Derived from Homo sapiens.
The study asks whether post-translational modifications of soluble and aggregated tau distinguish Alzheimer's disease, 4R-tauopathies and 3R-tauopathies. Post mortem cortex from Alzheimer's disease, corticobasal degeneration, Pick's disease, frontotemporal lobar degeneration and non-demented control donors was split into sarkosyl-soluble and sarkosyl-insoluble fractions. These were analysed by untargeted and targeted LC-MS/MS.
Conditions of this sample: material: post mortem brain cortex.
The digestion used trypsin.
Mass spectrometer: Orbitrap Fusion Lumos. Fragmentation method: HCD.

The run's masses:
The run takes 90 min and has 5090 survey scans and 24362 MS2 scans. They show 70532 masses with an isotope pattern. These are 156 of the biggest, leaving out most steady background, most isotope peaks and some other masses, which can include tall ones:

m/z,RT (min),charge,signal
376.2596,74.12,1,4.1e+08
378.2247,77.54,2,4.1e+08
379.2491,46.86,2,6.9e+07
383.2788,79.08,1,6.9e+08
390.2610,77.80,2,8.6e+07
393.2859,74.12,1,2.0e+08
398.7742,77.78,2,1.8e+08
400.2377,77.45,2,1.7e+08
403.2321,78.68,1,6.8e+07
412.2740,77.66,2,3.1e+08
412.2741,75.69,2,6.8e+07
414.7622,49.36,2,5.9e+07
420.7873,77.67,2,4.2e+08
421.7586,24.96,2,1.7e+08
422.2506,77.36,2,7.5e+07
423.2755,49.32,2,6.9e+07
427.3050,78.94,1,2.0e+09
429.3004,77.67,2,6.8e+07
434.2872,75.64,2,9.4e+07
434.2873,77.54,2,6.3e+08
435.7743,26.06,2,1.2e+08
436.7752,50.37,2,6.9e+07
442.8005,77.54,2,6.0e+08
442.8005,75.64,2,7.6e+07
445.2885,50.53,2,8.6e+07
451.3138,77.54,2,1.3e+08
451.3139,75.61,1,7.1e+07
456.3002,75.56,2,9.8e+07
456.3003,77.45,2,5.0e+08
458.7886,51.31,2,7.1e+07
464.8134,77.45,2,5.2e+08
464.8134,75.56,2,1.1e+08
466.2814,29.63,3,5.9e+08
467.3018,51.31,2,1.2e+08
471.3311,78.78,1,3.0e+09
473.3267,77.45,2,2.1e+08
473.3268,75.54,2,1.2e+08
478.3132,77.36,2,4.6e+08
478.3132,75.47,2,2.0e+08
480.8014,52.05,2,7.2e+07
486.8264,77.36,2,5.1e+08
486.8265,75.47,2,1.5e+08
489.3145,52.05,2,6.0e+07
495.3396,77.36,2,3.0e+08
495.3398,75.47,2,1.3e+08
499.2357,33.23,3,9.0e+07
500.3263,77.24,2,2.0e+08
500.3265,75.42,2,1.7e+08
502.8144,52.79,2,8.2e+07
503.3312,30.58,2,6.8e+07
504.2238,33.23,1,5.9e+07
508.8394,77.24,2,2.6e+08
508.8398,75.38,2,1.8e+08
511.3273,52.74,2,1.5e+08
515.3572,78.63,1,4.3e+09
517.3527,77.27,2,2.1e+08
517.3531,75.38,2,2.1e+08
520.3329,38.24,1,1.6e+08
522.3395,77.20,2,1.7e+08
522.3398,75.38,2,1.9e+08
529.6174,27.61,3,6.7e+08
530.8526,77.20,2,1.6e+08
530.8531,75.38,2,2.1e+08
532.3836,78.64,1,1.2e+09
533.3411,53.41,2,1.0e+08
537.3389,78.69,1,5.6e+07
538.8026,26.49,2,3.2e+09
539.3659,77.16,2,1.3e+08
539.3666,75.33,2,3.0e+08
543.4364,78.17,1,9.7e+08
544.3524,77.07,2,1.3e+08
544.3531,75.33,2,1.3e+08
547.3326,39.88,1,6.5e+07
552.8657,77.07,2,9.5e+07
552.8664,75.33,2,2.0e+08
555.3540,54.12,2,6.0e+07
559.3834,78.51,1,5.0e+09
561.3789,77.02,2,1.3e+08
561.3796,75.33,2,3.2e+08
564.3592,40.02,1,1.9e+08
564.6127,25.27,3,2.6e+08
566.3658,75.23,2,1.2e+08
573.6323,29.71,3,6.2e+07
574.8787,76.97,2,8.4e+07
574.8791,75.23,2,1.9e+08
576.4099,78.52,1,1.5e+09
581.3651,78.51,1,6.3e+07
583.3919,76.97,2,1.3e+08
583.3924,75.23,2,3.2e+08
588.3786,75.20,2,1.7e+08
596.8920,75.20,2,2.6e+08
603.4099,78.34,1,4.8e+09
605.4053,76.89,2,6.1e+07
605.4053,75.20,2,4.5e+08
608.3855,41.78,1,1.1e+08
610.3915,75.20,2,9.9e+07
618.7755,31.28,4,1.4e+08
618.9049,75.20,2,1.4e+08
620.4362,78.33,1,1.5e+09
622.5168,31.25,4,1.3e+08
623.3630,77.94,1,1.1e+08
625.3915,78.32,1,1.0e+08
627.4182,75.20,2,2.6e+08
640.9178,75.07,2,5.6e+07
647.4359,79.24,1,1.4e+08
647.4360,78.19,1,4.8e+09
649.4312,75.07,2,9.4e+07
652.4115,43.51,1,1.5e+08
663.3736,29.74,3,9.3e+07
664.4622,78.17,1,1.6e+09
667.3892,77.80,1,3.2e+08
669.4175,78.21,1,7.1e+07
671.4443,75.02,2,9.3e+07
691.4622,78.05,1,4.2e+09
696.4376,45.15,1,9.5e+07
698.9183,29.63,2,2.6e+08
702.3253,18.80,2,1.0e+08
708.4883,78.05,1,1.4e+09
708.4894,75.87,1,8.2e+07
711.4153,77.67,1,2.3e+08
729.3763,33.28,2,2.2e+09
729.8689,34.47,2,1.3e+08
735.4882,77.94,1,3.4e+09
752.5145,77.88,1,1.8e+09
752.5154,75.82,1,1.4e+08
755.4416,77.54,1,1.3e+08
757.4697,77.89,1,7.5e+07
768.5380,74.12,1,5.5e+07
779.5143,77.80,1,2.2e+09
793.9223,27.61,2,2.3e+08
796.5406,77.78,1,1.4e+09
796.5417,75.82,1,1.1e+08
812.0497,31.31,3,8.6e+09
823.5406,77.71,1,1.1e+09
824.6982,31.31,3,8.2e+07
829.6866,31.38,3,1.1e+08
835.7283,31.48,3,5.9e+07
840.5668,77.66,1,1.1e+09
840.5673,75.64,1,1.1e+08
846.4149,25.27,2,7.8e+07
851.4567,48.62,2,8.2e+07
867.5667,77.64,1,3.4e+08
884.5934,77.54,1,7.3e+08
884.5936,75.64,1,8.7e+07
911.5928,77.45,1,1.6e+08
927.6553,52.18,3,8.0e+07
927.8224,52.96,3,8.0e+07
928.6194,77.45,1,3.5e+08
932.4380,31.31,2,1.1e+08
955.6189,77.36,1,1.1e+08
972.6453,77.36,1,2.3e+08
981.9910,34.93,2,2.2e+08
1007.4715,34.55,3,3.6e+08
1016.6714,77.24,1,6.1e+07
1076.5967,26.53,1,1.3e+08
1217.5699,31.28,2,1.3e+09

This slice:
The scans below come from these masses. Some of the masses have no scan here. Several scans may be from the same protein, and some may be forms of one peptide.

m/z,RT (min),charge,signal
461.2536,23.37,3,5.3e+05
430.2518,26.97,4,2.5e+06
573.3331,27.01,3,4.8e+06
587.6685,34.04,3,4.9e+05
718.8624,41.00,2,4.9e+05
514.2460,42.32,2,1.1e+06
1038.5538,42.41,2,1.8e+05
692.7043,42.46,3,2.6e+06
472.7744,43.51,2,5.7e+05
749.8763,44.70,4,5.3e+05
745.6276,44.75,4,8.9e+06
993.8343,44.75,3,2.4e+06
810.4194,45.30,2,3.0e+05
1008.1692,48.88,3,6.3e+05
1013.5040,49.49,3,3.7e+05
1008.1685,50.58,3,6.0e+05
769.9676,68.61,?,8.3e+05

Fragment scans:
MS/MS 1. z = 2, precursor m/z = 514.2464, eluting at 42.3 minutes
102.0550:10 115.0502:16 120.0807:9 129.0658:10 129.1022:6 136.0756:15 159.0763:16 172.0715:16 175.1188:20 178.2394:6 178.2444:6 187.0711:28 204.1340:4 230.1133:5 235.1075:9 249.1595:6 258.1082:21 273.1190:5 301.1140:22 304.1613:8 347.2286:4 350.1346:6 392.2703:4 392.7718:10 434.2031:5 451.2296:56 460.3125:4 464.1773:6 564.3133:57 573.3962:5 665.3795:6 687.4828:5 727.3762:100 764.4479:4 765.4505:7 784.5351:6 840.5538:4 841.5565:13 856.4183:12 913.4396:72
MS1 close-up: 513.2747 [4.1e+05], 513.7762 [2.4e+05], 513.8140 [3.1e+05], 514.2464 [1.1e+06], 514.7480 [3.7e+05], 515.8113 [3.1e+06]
Likeliest peptide: [Carbamyl]-AGEYIFER
Estimated confidence: fairly high
Protein: Methylmalonate-semialdehyde/malonate-semialdehyde dehydrogenase [acylating], mitochondrial (ALDH6A1, Q02252)
Fragment annotation: 175.1188 is y1 | 304.1613 is y2 | 451.2296 is y3 | 564.3133 is y4 | 727.3762 is y5 | 856.4183 is y6 | 913.4396 is y7 | 115.0502 is b1 | 172.0715 is b2 | 301.1140 is b3 | 464.1773 is b4 | 434.2031 is y3-NH3 | 273.1190 is a3 | 159.0763 is internal GE-CO | 187.0711 is internal GE | 350.1346 is internal GEY | 102.0550 is immonium E | 120.0807 is immonium F | 136.0756 is immonium Y

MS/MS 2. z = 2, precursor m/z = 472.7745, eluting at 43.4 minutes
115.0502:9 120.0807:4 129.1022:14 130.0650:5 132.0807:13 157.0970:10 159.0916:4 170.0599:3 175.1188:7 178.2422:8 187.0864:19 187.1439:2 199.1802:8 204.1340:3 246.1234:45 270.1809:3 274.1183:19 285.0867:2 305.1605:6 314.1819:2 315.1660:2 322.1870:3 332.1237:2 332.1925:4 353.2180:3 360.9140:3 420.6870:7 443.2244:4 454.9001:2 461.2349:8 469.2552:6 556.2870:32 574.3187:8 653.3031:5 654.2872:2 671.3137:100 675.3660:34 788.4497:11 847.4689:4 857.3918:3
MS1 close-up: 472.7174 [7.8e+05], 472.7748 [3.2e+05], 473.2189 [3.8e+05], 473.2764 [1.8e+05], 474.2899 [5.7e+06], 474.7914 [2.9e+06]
Likeliest peptide: [Carbamyl]-LITLEQGK
Estimated confidence: fairly high
Protein: Methylmalonate-semialdehyde/malonate-semialdehyde dehydrogenase [acylating], mitochondrial (ALDH6A1, Q02252)
Fragment annotation: 204.1340 is y2 | 332.1925 is y3 | 461.2349 is y4 | 574.3187 is y5 | 675.3660 is y6 | 788.4497 is y7 | 157.0970 is b1 | 270.1809 is b2 | 314.1819 is y3-H2O | 315.1660 is y3-NH3 | 443.2244 is y4-H2O | 353.2180 is b3-H2O | 129.1022 is a1

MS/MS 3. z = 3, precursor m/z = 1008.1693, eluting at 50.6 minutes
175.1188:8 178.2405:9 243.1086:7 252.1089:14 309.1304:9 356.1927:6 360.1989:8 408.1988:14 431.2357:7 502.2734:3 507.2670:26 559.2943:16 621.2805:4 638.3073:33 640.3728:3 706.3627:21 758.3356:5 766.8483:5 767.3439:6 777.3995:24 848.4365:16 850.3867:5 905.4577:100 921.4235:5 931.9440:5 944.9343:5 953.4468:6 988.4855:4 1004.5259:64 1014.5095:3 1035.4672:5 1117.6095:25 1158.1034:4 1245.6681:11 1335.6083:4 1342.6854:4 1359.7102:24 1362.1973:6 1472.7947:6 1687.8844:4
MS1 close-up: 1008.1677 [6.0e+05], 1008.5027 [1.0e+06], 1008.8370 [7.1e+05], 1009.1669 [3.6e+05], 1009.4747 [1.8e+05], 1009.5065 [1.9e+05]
Likeliest peptide: NHGVVMPDANK[Carbamyl]ENTLNQLVGAAFGAAGQR
Estimated confidence: fairly high
Protein: Methylmalonate-semialdehyde/malonate-semialdehyde dehydrogenase [acylating], mitochondrial (ALDH6A1, Q02252)
Fragment annotation: 175.1188 is y1 | 360.1989 is y3 | 431.2357 is y4 | 502.2734 is y5 | 559.2943 is y6 | 706.3627 is y7 | 777.3995 is y8 | 848.4365 is y9 | 905.4577 is y10 | 1004.5259 is y11 | 1117.6095 is y12 | 1245.6681 is y13 | 1359.7102 is y14 | 1472.7947 is y15 | 1687.8844 is y17 | 252.1089 is b2 | 309.1304 is b3 | 408.1988 is b4 | 507.2670 is b5 | 638.3073 is b6 | 850.3867 is b8 | 921.4235 is b9 | 1035.4672 is b10 | 1335.6083 is b12 | 953.4468 is b17++ | 1342.6854 is y14-NH3 | 621.2805 is b6-NH3 | 766.8483 is b14-H2O++ | 767.3439 is b14-NH3++ | 944.9343 is b17-NH3++ | 243.1086 is internal NQ | 356.1927 is internal LNQ

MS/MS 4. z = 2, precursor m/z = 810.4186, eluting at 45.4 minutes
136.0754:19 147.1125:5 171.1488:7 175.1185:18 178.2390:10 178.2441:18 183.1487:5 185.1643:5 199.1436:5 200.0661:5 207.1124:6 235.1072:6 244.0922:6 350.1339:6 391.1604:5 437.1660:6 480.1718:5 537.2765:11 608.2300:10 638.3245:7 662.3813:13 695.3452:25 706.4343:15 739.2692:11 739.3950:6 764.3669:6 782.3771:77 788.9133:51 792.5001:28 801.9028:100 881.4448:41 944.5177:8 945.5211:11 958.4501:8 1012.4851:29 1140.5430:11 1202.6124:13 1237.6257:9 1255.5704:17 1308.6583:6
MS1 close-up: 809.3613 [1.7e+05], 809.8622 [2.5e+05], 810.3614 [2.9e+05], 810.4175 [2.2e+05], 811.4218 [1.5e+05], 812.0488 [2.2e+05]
Likeliest peptide: [Carbamyl]-RAFPAWADTSVLSR
Estimated confidence: very low
Protein: Methylmalonate-semialdehyde/malonate-semialdehyde dehydrogenase [acylating], mitochondrial (ALDH6A1, Q02252), if the peptide is right
Fragment annotation: 175.1185 is y1 | 662.3813 is y6 | 1202.6124 is y11 | 958.4501 is b8 | 801.9028 is precursor-NH3++

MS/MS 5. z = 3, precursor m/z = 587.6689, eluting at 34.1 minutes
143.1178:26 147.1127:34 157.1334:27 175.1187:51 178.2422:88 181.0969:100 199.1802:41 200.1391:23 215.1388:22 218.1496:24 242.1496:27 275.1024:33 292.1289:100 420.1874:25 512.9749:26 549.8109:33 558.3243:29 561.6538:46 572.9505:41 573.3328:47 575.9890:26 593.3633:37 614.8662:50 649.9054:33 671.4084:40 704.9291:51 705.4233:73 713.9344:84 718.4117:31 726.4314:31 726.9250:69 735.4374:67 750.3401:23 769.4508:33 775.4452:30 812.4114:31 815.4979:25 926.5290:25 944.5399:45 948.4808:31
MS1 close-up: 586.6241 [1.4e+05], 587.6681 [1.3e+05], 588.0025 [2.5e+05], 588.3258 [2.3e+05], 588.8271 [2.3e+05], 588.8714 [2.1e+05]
Likeliest peptide: YQQLIK[Carbamyl]ENLKEIAK
Estimated confidence: fairly high
Protein: Methylmalonate-semialdehyde/malonate-semialdehyde dehydrogenase [acylating], mitochondrial (ALDH6A1, Q02252)
Fragment annotation: 147.1127 is y1 | 218.1496 is y2 | 815.4979 is y7 | 944.5399 is y8 | 558.3243 is y9++ | 614.8662 is y10++ | 671.4084 is y11++ | 735.4374 is y12++ | 292.1289 is b2 | 420.1874 is b3 | 200.1391 is y2-H2O | 926.5290 is y8-H2O | 549.8109 is y9-NH3++ | 726.4314 is y12-H2O++ | 726.9250 is y12-NH3++ | 275.1024 is b2-NH3

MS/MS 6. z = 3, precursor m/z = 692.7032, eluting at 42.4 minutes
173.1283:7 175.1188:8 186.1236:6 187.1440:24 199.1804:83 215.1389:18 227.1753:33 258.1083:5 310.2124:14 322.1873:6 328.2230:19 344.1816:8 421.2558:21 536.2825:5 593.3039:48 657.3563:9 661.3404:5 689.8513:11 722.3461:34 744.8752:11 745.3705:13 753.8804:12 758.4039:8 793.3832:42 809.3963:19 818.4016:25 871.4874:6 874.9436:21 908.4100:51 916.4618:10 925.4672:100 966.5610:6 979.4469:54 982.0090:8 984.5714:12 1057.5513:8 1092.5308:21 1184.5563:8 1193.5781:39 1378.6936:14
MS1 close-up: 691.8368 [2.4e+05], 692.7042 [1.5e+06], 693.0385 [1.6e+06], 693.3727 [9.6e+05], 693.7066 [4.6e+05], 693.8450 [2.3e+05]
Likeliest peptide: LITLEQGKTLADAEGDVFR
Estimated confidence: high
Protein: Methylmalonate-semialdehyde/malonate-semialdehyde dehydrogenase [acylating], mitochondrial (ALDH6A1, Q02252)
Fragment annotation: 175.1188 is y1 | 322.1873 is y2 | 421.2558 is y3 | 536.2825 is y4 | 593.3039 is y5 | 722.3461 is y6 | 793.3832 is y7 | 908.4100 is y8 | 979.4469 is y9 | 1092.5308 is y10 | 1193.5781 is y11 | 661.3404 is y12++ | 1378.6936 is y13 | 689.8513 is y13++ | 753.8804 is y14++ | 818.4016 is y15++ | 874.9436 is y16++ | 925.4672 is y17++ | 982.0090 is y18++ | 227.1753 is b2 | 328.2230 is b3 | 984.5714 is b9 | 744.8752 is y14-H2O++ | 745.3705 is y14-NH3++ | 809.3963 is y15-H2O++ | 916.4618 is y17-H2O++ | 310.2124 is b3-H2O | 966.5610 is b9-H2O | 199.1804 is a2 | 186.1236 is internal GK | 187.1440 is internal IT-CO | 215.1389 is internal IT | 258.1083 is internal EQ | 344.1816 is internal TLE

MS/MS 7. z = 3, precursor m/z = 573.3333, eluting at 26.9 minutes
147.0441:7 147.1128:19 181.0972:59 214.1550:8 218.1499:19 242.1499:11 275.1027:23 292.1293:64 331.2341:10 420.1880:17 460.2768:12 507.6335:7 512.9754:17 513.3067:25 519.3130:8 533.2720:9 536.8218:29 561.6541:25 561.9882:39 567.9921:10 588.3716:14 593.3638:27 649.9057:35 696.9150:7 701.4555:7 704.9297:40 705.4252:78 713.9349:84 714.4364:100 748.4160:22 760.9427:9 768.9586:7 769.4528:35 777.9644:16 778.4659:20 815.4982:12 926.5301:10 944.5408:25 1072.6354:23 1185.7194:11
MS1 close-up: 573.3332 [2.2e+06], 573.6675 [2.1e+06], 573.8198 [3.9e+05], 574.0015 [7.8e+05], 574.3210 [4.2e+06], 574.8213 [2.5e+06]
Relative to scan 5, the neutral mass is about 43.01 Da lighter. Shared peaks include that scan's b2, b3, y1, y2, y7 and y8. Shifted by that mass, divided by the ion's charge: scan 5's y9++ to 536.8218, y10++ to 593.3638, y11++ to 649.9057, y12++ to 713.9349.
Likeliest peptide: YQQLIKENLKEIAK
Estimated confidence: high
Protein: Methylmalonate-semialdehyde/malonate-semialdehyde dehydrogenase [acylating], mitochondrial (ALDH6A1, Q02252)
Fragment annotation: 147.1128 is y1 | 218.1499 is y2 | 331.2341 is y3 | 460.2768 is y4 | 588.3716 is y5 | 701.4555 is y6 | 815.4982 is y7 | 944.5408 is y8 | 1072.6354 is y9 | 536.8218 is y9++ | 1185.7194 is y10 | 593.3638 is y10++ | 649.9057 is y11++ | 713.9349 is y12++ | 777.9644 is y13++ | 292.1293 is b2 | 420.1880 is b3 | 533.2720 is b4 | 926.5301 is y8-H2O | 704.9297 is y12-H2O++ | 705.4252 is y12-NH3++ | 768.9586 is y13-H2O++ | 769.4528 is y13-NH3++ | 275.1027 is b2-NH3 | 214.1550 is internal QL-CO | 242.1499 is internal QL | 714.4364 is y12++ iso1 | 778.4659 is y13++ iso1

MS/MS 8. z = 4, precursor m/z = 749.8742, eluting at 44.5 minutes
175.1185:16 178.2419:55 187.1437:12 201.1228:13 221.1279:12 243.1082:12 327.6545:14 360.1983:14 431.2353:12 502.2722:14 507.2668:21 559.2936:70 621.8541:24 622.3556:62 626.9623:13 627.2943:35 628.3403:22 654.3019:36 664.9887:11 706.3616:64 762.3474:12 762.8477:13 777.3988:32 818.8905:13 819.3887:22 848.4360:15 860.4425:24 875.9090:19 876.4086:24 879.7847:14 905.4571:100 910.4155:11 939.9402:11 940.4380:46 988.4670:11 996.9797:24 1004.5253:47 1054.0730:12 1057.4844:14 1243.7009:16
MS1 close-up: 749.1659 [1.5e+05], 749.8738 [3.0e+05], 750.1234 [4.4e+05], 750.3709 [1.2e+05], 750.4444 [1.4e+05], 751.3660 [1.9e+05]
Likeliest peptide: NHGVVM[Oxidation]PDANKENTLN[Deamidated]QLVGAAFGAAGQR
Estimated confidence: very low
Lower-ranked matches: NHGVVM[Oxidation]PDANKENTLNQLVGAAFGAAGQR as its M+1 isotope (very low); NHGVVM[Oxidation]PDANKENTLNQ[Deamidated]LVGAAFGAAGQR (very low); NHGVVM[Oxidation]PDAN[Deamidated]KENTLNQLVGAAFGAAGQR (very low)
Protein: Methylmalonate-semialdehyde/malonate-semialdehyde dehydrogenase [acylating], mitochondrial (ALDH6A1, Q02252)
Fragment annotation for the first candidate: 175.1185 is y1 | 360.1983 is y3 | 431.2353 is y4 | 502.2722 is y5 | 559.2936 is y6 | 706.3616 is y7 | 777.3988 is y8 | 848.4360 is y9 | 905.4571 is y10 | 1004.5253 is y11 | 507.2668 is b5 | 654.3019 is b6 | 327.6545 is b6++ | 762.3474 is b14++ | 818.8905 is b15++ | 876.4086 is b16++ | 940.4380 is b17++ | 627.2943 is b17+++ | 996.9797 is b18++ | 664.9887 is b18+++ | 988.4670 is b18-NH3++ | 762.8477 is b14++ iso1 | 819.3887 is b15++ iso1

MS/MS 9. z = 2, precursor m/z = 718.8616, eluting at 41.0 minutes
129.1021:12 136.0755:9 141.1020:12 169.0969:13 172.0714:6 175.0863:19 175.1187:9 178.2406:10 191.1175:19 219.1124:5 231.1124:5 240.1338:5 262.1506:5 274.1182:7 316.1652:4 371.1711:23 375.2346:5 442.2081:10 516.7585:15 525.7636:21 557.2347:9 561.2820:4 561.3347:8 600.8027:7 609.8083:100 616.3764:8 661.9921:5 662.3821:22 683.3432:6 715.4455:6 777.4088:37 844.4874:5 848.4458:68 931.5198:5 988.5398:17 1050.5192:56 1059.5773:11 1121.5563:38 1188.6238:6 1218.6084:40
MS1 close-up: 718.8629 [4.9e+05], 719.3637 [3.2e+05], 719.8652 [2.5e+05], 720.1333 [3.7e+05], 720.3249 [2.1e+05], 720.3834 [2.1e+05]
Likeliest peptide: AFPAW[Oxidation]ADTSVLSR
Estimated confidence: fairly high
Protein: Methylmalonate-semialdehyde/malonate-semialdehyde dehydrogenase [acylating], mitochondrial (ALDH6A1, Q02252)
Fragment annotation: 175.1187 is y1 | 262.1506 is y2 | 375.2346 is y3 | 561.3347 is y5 | 662.3821 is y6 | 777.4088 is y7 | 848.4458 is y8 | 1050.5192 is y9 | 525.7636 is y9++ | 1121.5563 is y10 | 561.2820 is y10++ | 1218.6084 is y11 | 609.8083 is y11++ | 683.3432 is y12++ | 219.1124 is b2 | 316.1652 is b3 | 516.7585 is y9-H2O++ | 600.8027 is y11-H2O++ | 191.1175 is a2 | 141.1020 is internal PA-CO | 169.0969 is internal PA | 274.1182 is internal AW[Oxidation] | 371.1711 is internal PAW[Oxidation] | 442.2081 is internal PAW[Oxidation]A | 557.2347 is internal PAW[Oxidation]AD

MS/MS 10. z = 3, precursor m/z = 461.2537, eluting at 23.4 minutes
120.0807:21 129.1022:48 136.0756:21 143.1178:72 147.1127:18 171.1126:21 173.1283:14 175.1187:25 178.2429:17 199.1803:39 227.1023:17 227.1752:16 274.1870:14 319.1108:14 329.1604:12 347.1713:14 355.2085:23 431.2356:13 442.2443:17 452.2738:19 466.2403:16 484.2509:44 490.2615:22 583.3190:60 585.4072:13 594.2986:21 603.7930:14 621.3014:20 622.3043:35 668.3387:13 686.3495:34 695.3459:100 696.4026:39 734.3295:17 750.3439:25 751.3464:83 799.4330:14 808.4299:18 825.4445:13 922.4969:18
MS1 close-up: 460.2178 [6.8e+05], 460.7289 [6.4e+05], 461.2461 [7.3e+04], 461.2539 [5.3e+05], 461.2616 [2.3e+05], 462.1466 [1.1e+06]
Likeliest peptide: KW[Dioxidation]LPELVEHAK
Estimated confidence: fairly high
Protein: Methylmalonate-semialdehyde/malonate-semialdehyde dehydrogenase [acylating], mitochondrial (ALDH6A1, Q02252)
Fragment annotation: 147.1127 is y1 | 355.2085 is y3 | 484.2509 is y4 | 583.3190 is y5 | 696.4026 is y6 | 825.4445 is y7 | 922.4969 is y8 | 347.1713 is b2 | 686.3495 is b5 | 799.4330 is b6 | 129.1022 is y1-H2O | 466.2403 is y4-H2O | 329.1604 is b2-H2O | 442.2443 is b3-H2O | 668.3387 is b5-H2O

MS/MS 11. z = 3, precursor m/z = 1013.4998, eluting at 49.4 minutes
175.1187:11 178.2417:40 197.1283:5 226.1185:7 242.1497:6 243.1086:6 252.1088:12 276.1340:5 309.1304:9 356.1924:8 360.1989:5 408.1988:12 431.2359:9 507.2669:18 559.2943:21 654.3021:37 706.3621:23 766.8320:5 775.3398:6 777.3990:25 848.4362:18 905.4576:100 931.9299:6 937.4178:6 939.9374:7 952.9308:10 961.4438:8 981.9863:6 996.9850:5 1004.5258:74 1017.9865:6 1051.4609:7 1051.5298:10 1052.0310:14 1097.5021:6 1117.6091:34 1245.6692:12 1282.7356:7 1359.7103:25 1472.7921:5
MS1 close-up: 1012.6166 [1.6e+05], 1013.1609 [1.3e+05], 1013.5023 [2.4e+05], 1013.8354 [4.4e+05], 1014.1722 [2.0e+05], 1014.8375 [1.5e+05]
Compared with scan 3, this peptide measures about 15.99 Da heavier. The peaks in common include that scan's y8, y9, y10, y11, y12, y13, y14 and y15. Shifted by that mass, divided by the ion's charge: scan 3's b6 to 654.3021, b9 to 937.4178, b10 to 1051.4609, b17++ to 961.4438.
Likeliest peptide: NHGVVM[Oxidation]PDANK[Carbamyl]ENTLNQLVGAAFGAAGQR
Estimated confidence: fairly high
Protein: Methylmalonate-semialdehyde/malonate-semialdehyde dehydrogenase [acylating], mitochondrial (ALDH6A1, Q02252)
Fragment annotation: 175.1187 is y1 | 360.1989 is y3 | 431.2359 is y4 | 559.2943 is y6 | 706.3621 is y7 | 777.3990 is y8 | 848.4362 is y9 | 905.4576 is y10 | 1004.5258 is y11 | 1117.6091 is y12 | 1245.6692 is y13 | 1359.7103 is y14 | 1472.7921 is y15 | 1051.5298 is y20++ | 252.1088 is b2 | 309.1304 is b3 | 408.1988 is b4 | 507.2669 is b5 | 654.3021 is b6 | 937.4178 is b9 | 1051.4609 is b10 | 961.4438 is b17++ | 1017.9865 is b18++ | 775.3398 is b14-NH3++ | 952.9308 is b17-NH3++ | 242.1497 is internal QL | 243.1086 is internal NQ | 276.1340 is internal AFG | 356.1924 is internal LNQ | 1052.0310 is y20++ iso1

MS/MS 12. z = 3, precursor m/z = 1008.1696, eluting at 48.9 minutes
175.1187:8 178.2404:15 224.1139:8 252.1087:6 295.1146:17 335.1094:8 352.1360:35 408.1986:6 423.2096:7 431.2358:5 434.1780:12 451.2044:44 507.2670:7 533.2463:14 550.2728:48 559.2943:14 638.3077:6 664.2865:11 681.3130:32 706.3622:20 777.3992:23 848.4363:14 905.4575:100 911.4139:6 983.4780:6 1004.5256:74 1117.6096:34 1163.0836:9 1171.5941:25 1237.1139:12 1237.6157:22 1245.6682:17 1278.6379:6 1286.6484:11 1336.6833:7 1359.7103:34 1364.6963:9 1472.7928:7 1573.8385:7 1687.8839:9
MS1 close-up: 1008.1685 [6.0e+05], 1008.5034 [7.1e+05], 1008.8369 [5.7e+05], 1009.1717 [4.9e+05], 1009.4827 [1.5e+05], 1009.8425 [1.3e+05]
The same precursor as scan 3, but 2 min earlier. A modification may sit on another residue here, which would move the fragments between the two sites. The peaks in common include that scan's y9, y10, y11, y12, y13, y14, y15 and y17.
Likeliest peptide: [Carbamyl]-NHGVVMPDANKENTLNQLVGAAFGAAGQR
Estimated confidence: fairly high
Protein: Methylmalonate-semialdehyde/malonate-semialdehyde dehydrogenase [acylating], mitochondrial (ALDH6A1, Q02252)
Fragment annotation: 175.1187 is y1 | 431.2358 is y4 | 559.2943 is y6 | 706.3622 is y7 | 777.3992 is y8 | 848.4363 is y9 | 905.4575 is y10 | 1004.5256 is y11 | 1117.6096 is y12 | 1245.6682 is y13 | 1359.7103 is y14 | 1472.7928 is y15 | 1573.8385 is y16 | 1687.8839 is y17 | 1171.5941 is y23++ | 1237.1139 is y24++ | 1286.6484 is y25++ | 1364.6963 is y27++ | 295.1146 is b2 | 352.1360 is b3 | 451.2044 is b4 | 550.2728 is b5 | 681.3130 is b6 | 1163.0836 is y23-NH3++ | 335.1094 is b3-NH3 | 434.1780 is b4-NH3 | 533.2463 is b5-NH3 | 664.2865 is b6-NH3 | 423.2096 is a4 | 1237.6157 is y24++ iso1

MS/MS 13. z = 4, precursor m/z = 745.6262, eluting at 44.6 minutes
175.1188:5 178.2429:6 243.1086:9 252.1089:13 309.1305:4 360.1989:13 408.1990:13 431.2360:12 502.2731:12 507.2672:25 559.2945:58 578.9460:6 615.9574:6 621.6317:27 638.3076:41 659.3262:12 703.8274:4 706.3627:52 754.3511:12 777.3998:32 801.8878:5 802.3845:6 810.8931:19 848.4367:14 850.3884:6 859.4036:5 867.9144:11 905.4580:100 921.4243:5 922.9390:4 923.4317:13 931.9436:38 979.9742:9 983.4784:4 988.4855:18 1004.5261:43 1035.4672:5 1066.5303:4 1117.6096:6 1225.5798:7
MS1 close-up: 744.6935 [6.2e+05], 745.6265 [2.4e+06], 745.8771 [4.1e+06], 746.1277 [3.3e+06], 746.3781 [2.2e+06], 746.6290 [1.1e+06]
Compared with scan 3, the neutral mass is about 43.01 Da lighter. The peaks in common include that scan's y5, y6, y7, y8, y9, y10, y11 and y12. Moved by the same mass, divided by the ion's charge: that scan's b17++ to 931.9436.
Likeliest peptide: NHGVVMPDANKENTLNQLVGAAFGAAGQR
Estimated confidence: high
Protein: Methylmalonate-semialdehyde/malonate-semialdehyde dehydrogenase [acylating], mitochondrial (ALDH6A1, Q02252)
Fragment annotation: 175.1188 is y1 | 360.1989 is y3 | 431.2360 is y4 | 502.2731 is y5 | 559.2945 is y6 | 706.3627 is y7 | 777.3998 is y8 | 848.4367 is y9 | 905.4580 is y10 | 1004.5261 is y11 | 1117.6096 is y12 | 252.1089 is b2 | 309.1305 is b3 | 408.1990 is b4 | 507.2672 is b5 | 638.3076 is b6 | 850.3884 is b8 | 921.4243 is b9 | 1035.4672 is b10 | 703.8274 is b13++ | 754.3511 is b14++ | 810.8931 is b15++ | 867.9144 is b16++ | 578.9460 is b16+++ | 931.9436 is b17++ | 621.6317 is b17+++ | 988.4855 is b18++ | 659.3262 is b18+++ | 1066.5303 is b20++ | 801.8878 is b15-H2O++ | 802.3845 is b15-NH3++ | 859.4036 is b16-NH3++ | 922.9390 is b17-H2O++ | 923.4317 is b17-NH3++ | 979.9742 is b18-NH3++ | 243.1086 is internal NQ

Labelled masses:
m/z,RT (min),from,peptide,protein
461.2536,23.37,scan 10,KW[Dioxidation]LPELVEHAK,ALDH6A1
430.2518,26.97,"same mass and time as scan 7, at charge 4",YQQLIKENLKEIAK,ALDH6A1
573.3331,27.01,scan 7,YQQLIKENLKEIAK,ALDH6A1
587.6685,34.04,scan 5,YQQLIK[Carbamyl]ENLKEIAK,ALDH6A1
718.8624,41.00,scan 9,AFPAW[Oxidation]ADTSVLSR,ALDH6A1
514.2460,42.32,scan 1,[Carbamyl]-AGEYIFER,ALDH6A1
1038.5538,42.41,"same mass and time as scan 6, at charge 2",LITLEQGKTLADAEGDVFR,ALDH6A1
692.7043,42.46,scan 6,LITLEQGKTLADAEGDVFR,ALDH6A1
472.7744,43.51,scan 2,[Carbamyl]-LITLEQGK,ALDH6A1
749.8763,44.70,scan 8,NHGVVM[Oxidation]PDANKENTLN[Deamidated]QLVGAAFGAAGQR (modification uncertain),ALDH6A1
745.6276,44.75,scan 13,NHGVVMPDANKENTLNQLVGAAFGAAGQR,ALDH6A1
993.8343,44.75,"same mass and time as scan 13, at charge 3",NHGVVMPDANKENTLNQLVGAAFGAAGQR,ALDH6A1
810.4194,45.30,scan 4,[Carbamyl]-RAFPAWADTSVLSR (only a guess),"ALDH6A1, if the peptide is right"
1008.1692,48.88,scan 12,[Carbamyl]-NHGVVMPDANKENTLNQLVGAAFGAAGQR,ALDH6A1
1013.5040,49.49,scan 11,NHGVVM[Oxidation]PDANK[Carbamyl]ENTLNQLVGAAFGAAGQR,ALDH6A1
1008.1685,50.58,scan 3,NHGVVMPDANK[Carbamyl]ENTLNQLVGAAFGAAGQR,ALDH6A1
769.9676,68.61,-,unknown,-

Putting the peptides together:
- Scans 1, 2, 3, 5, 6, 7, 8, 9, 10, 11, 12 and 13: 7 peptides of Methylmalonate-semialdehyde/malonate-semialdehyde dehydrogenase [acylating], mitochondrial (ALDH6A1, Q02252). These scans cover residues 89-101, 108-140, 265-272, 288-316 and 331-341 of its 535 residues. Scan 4 may belong here too.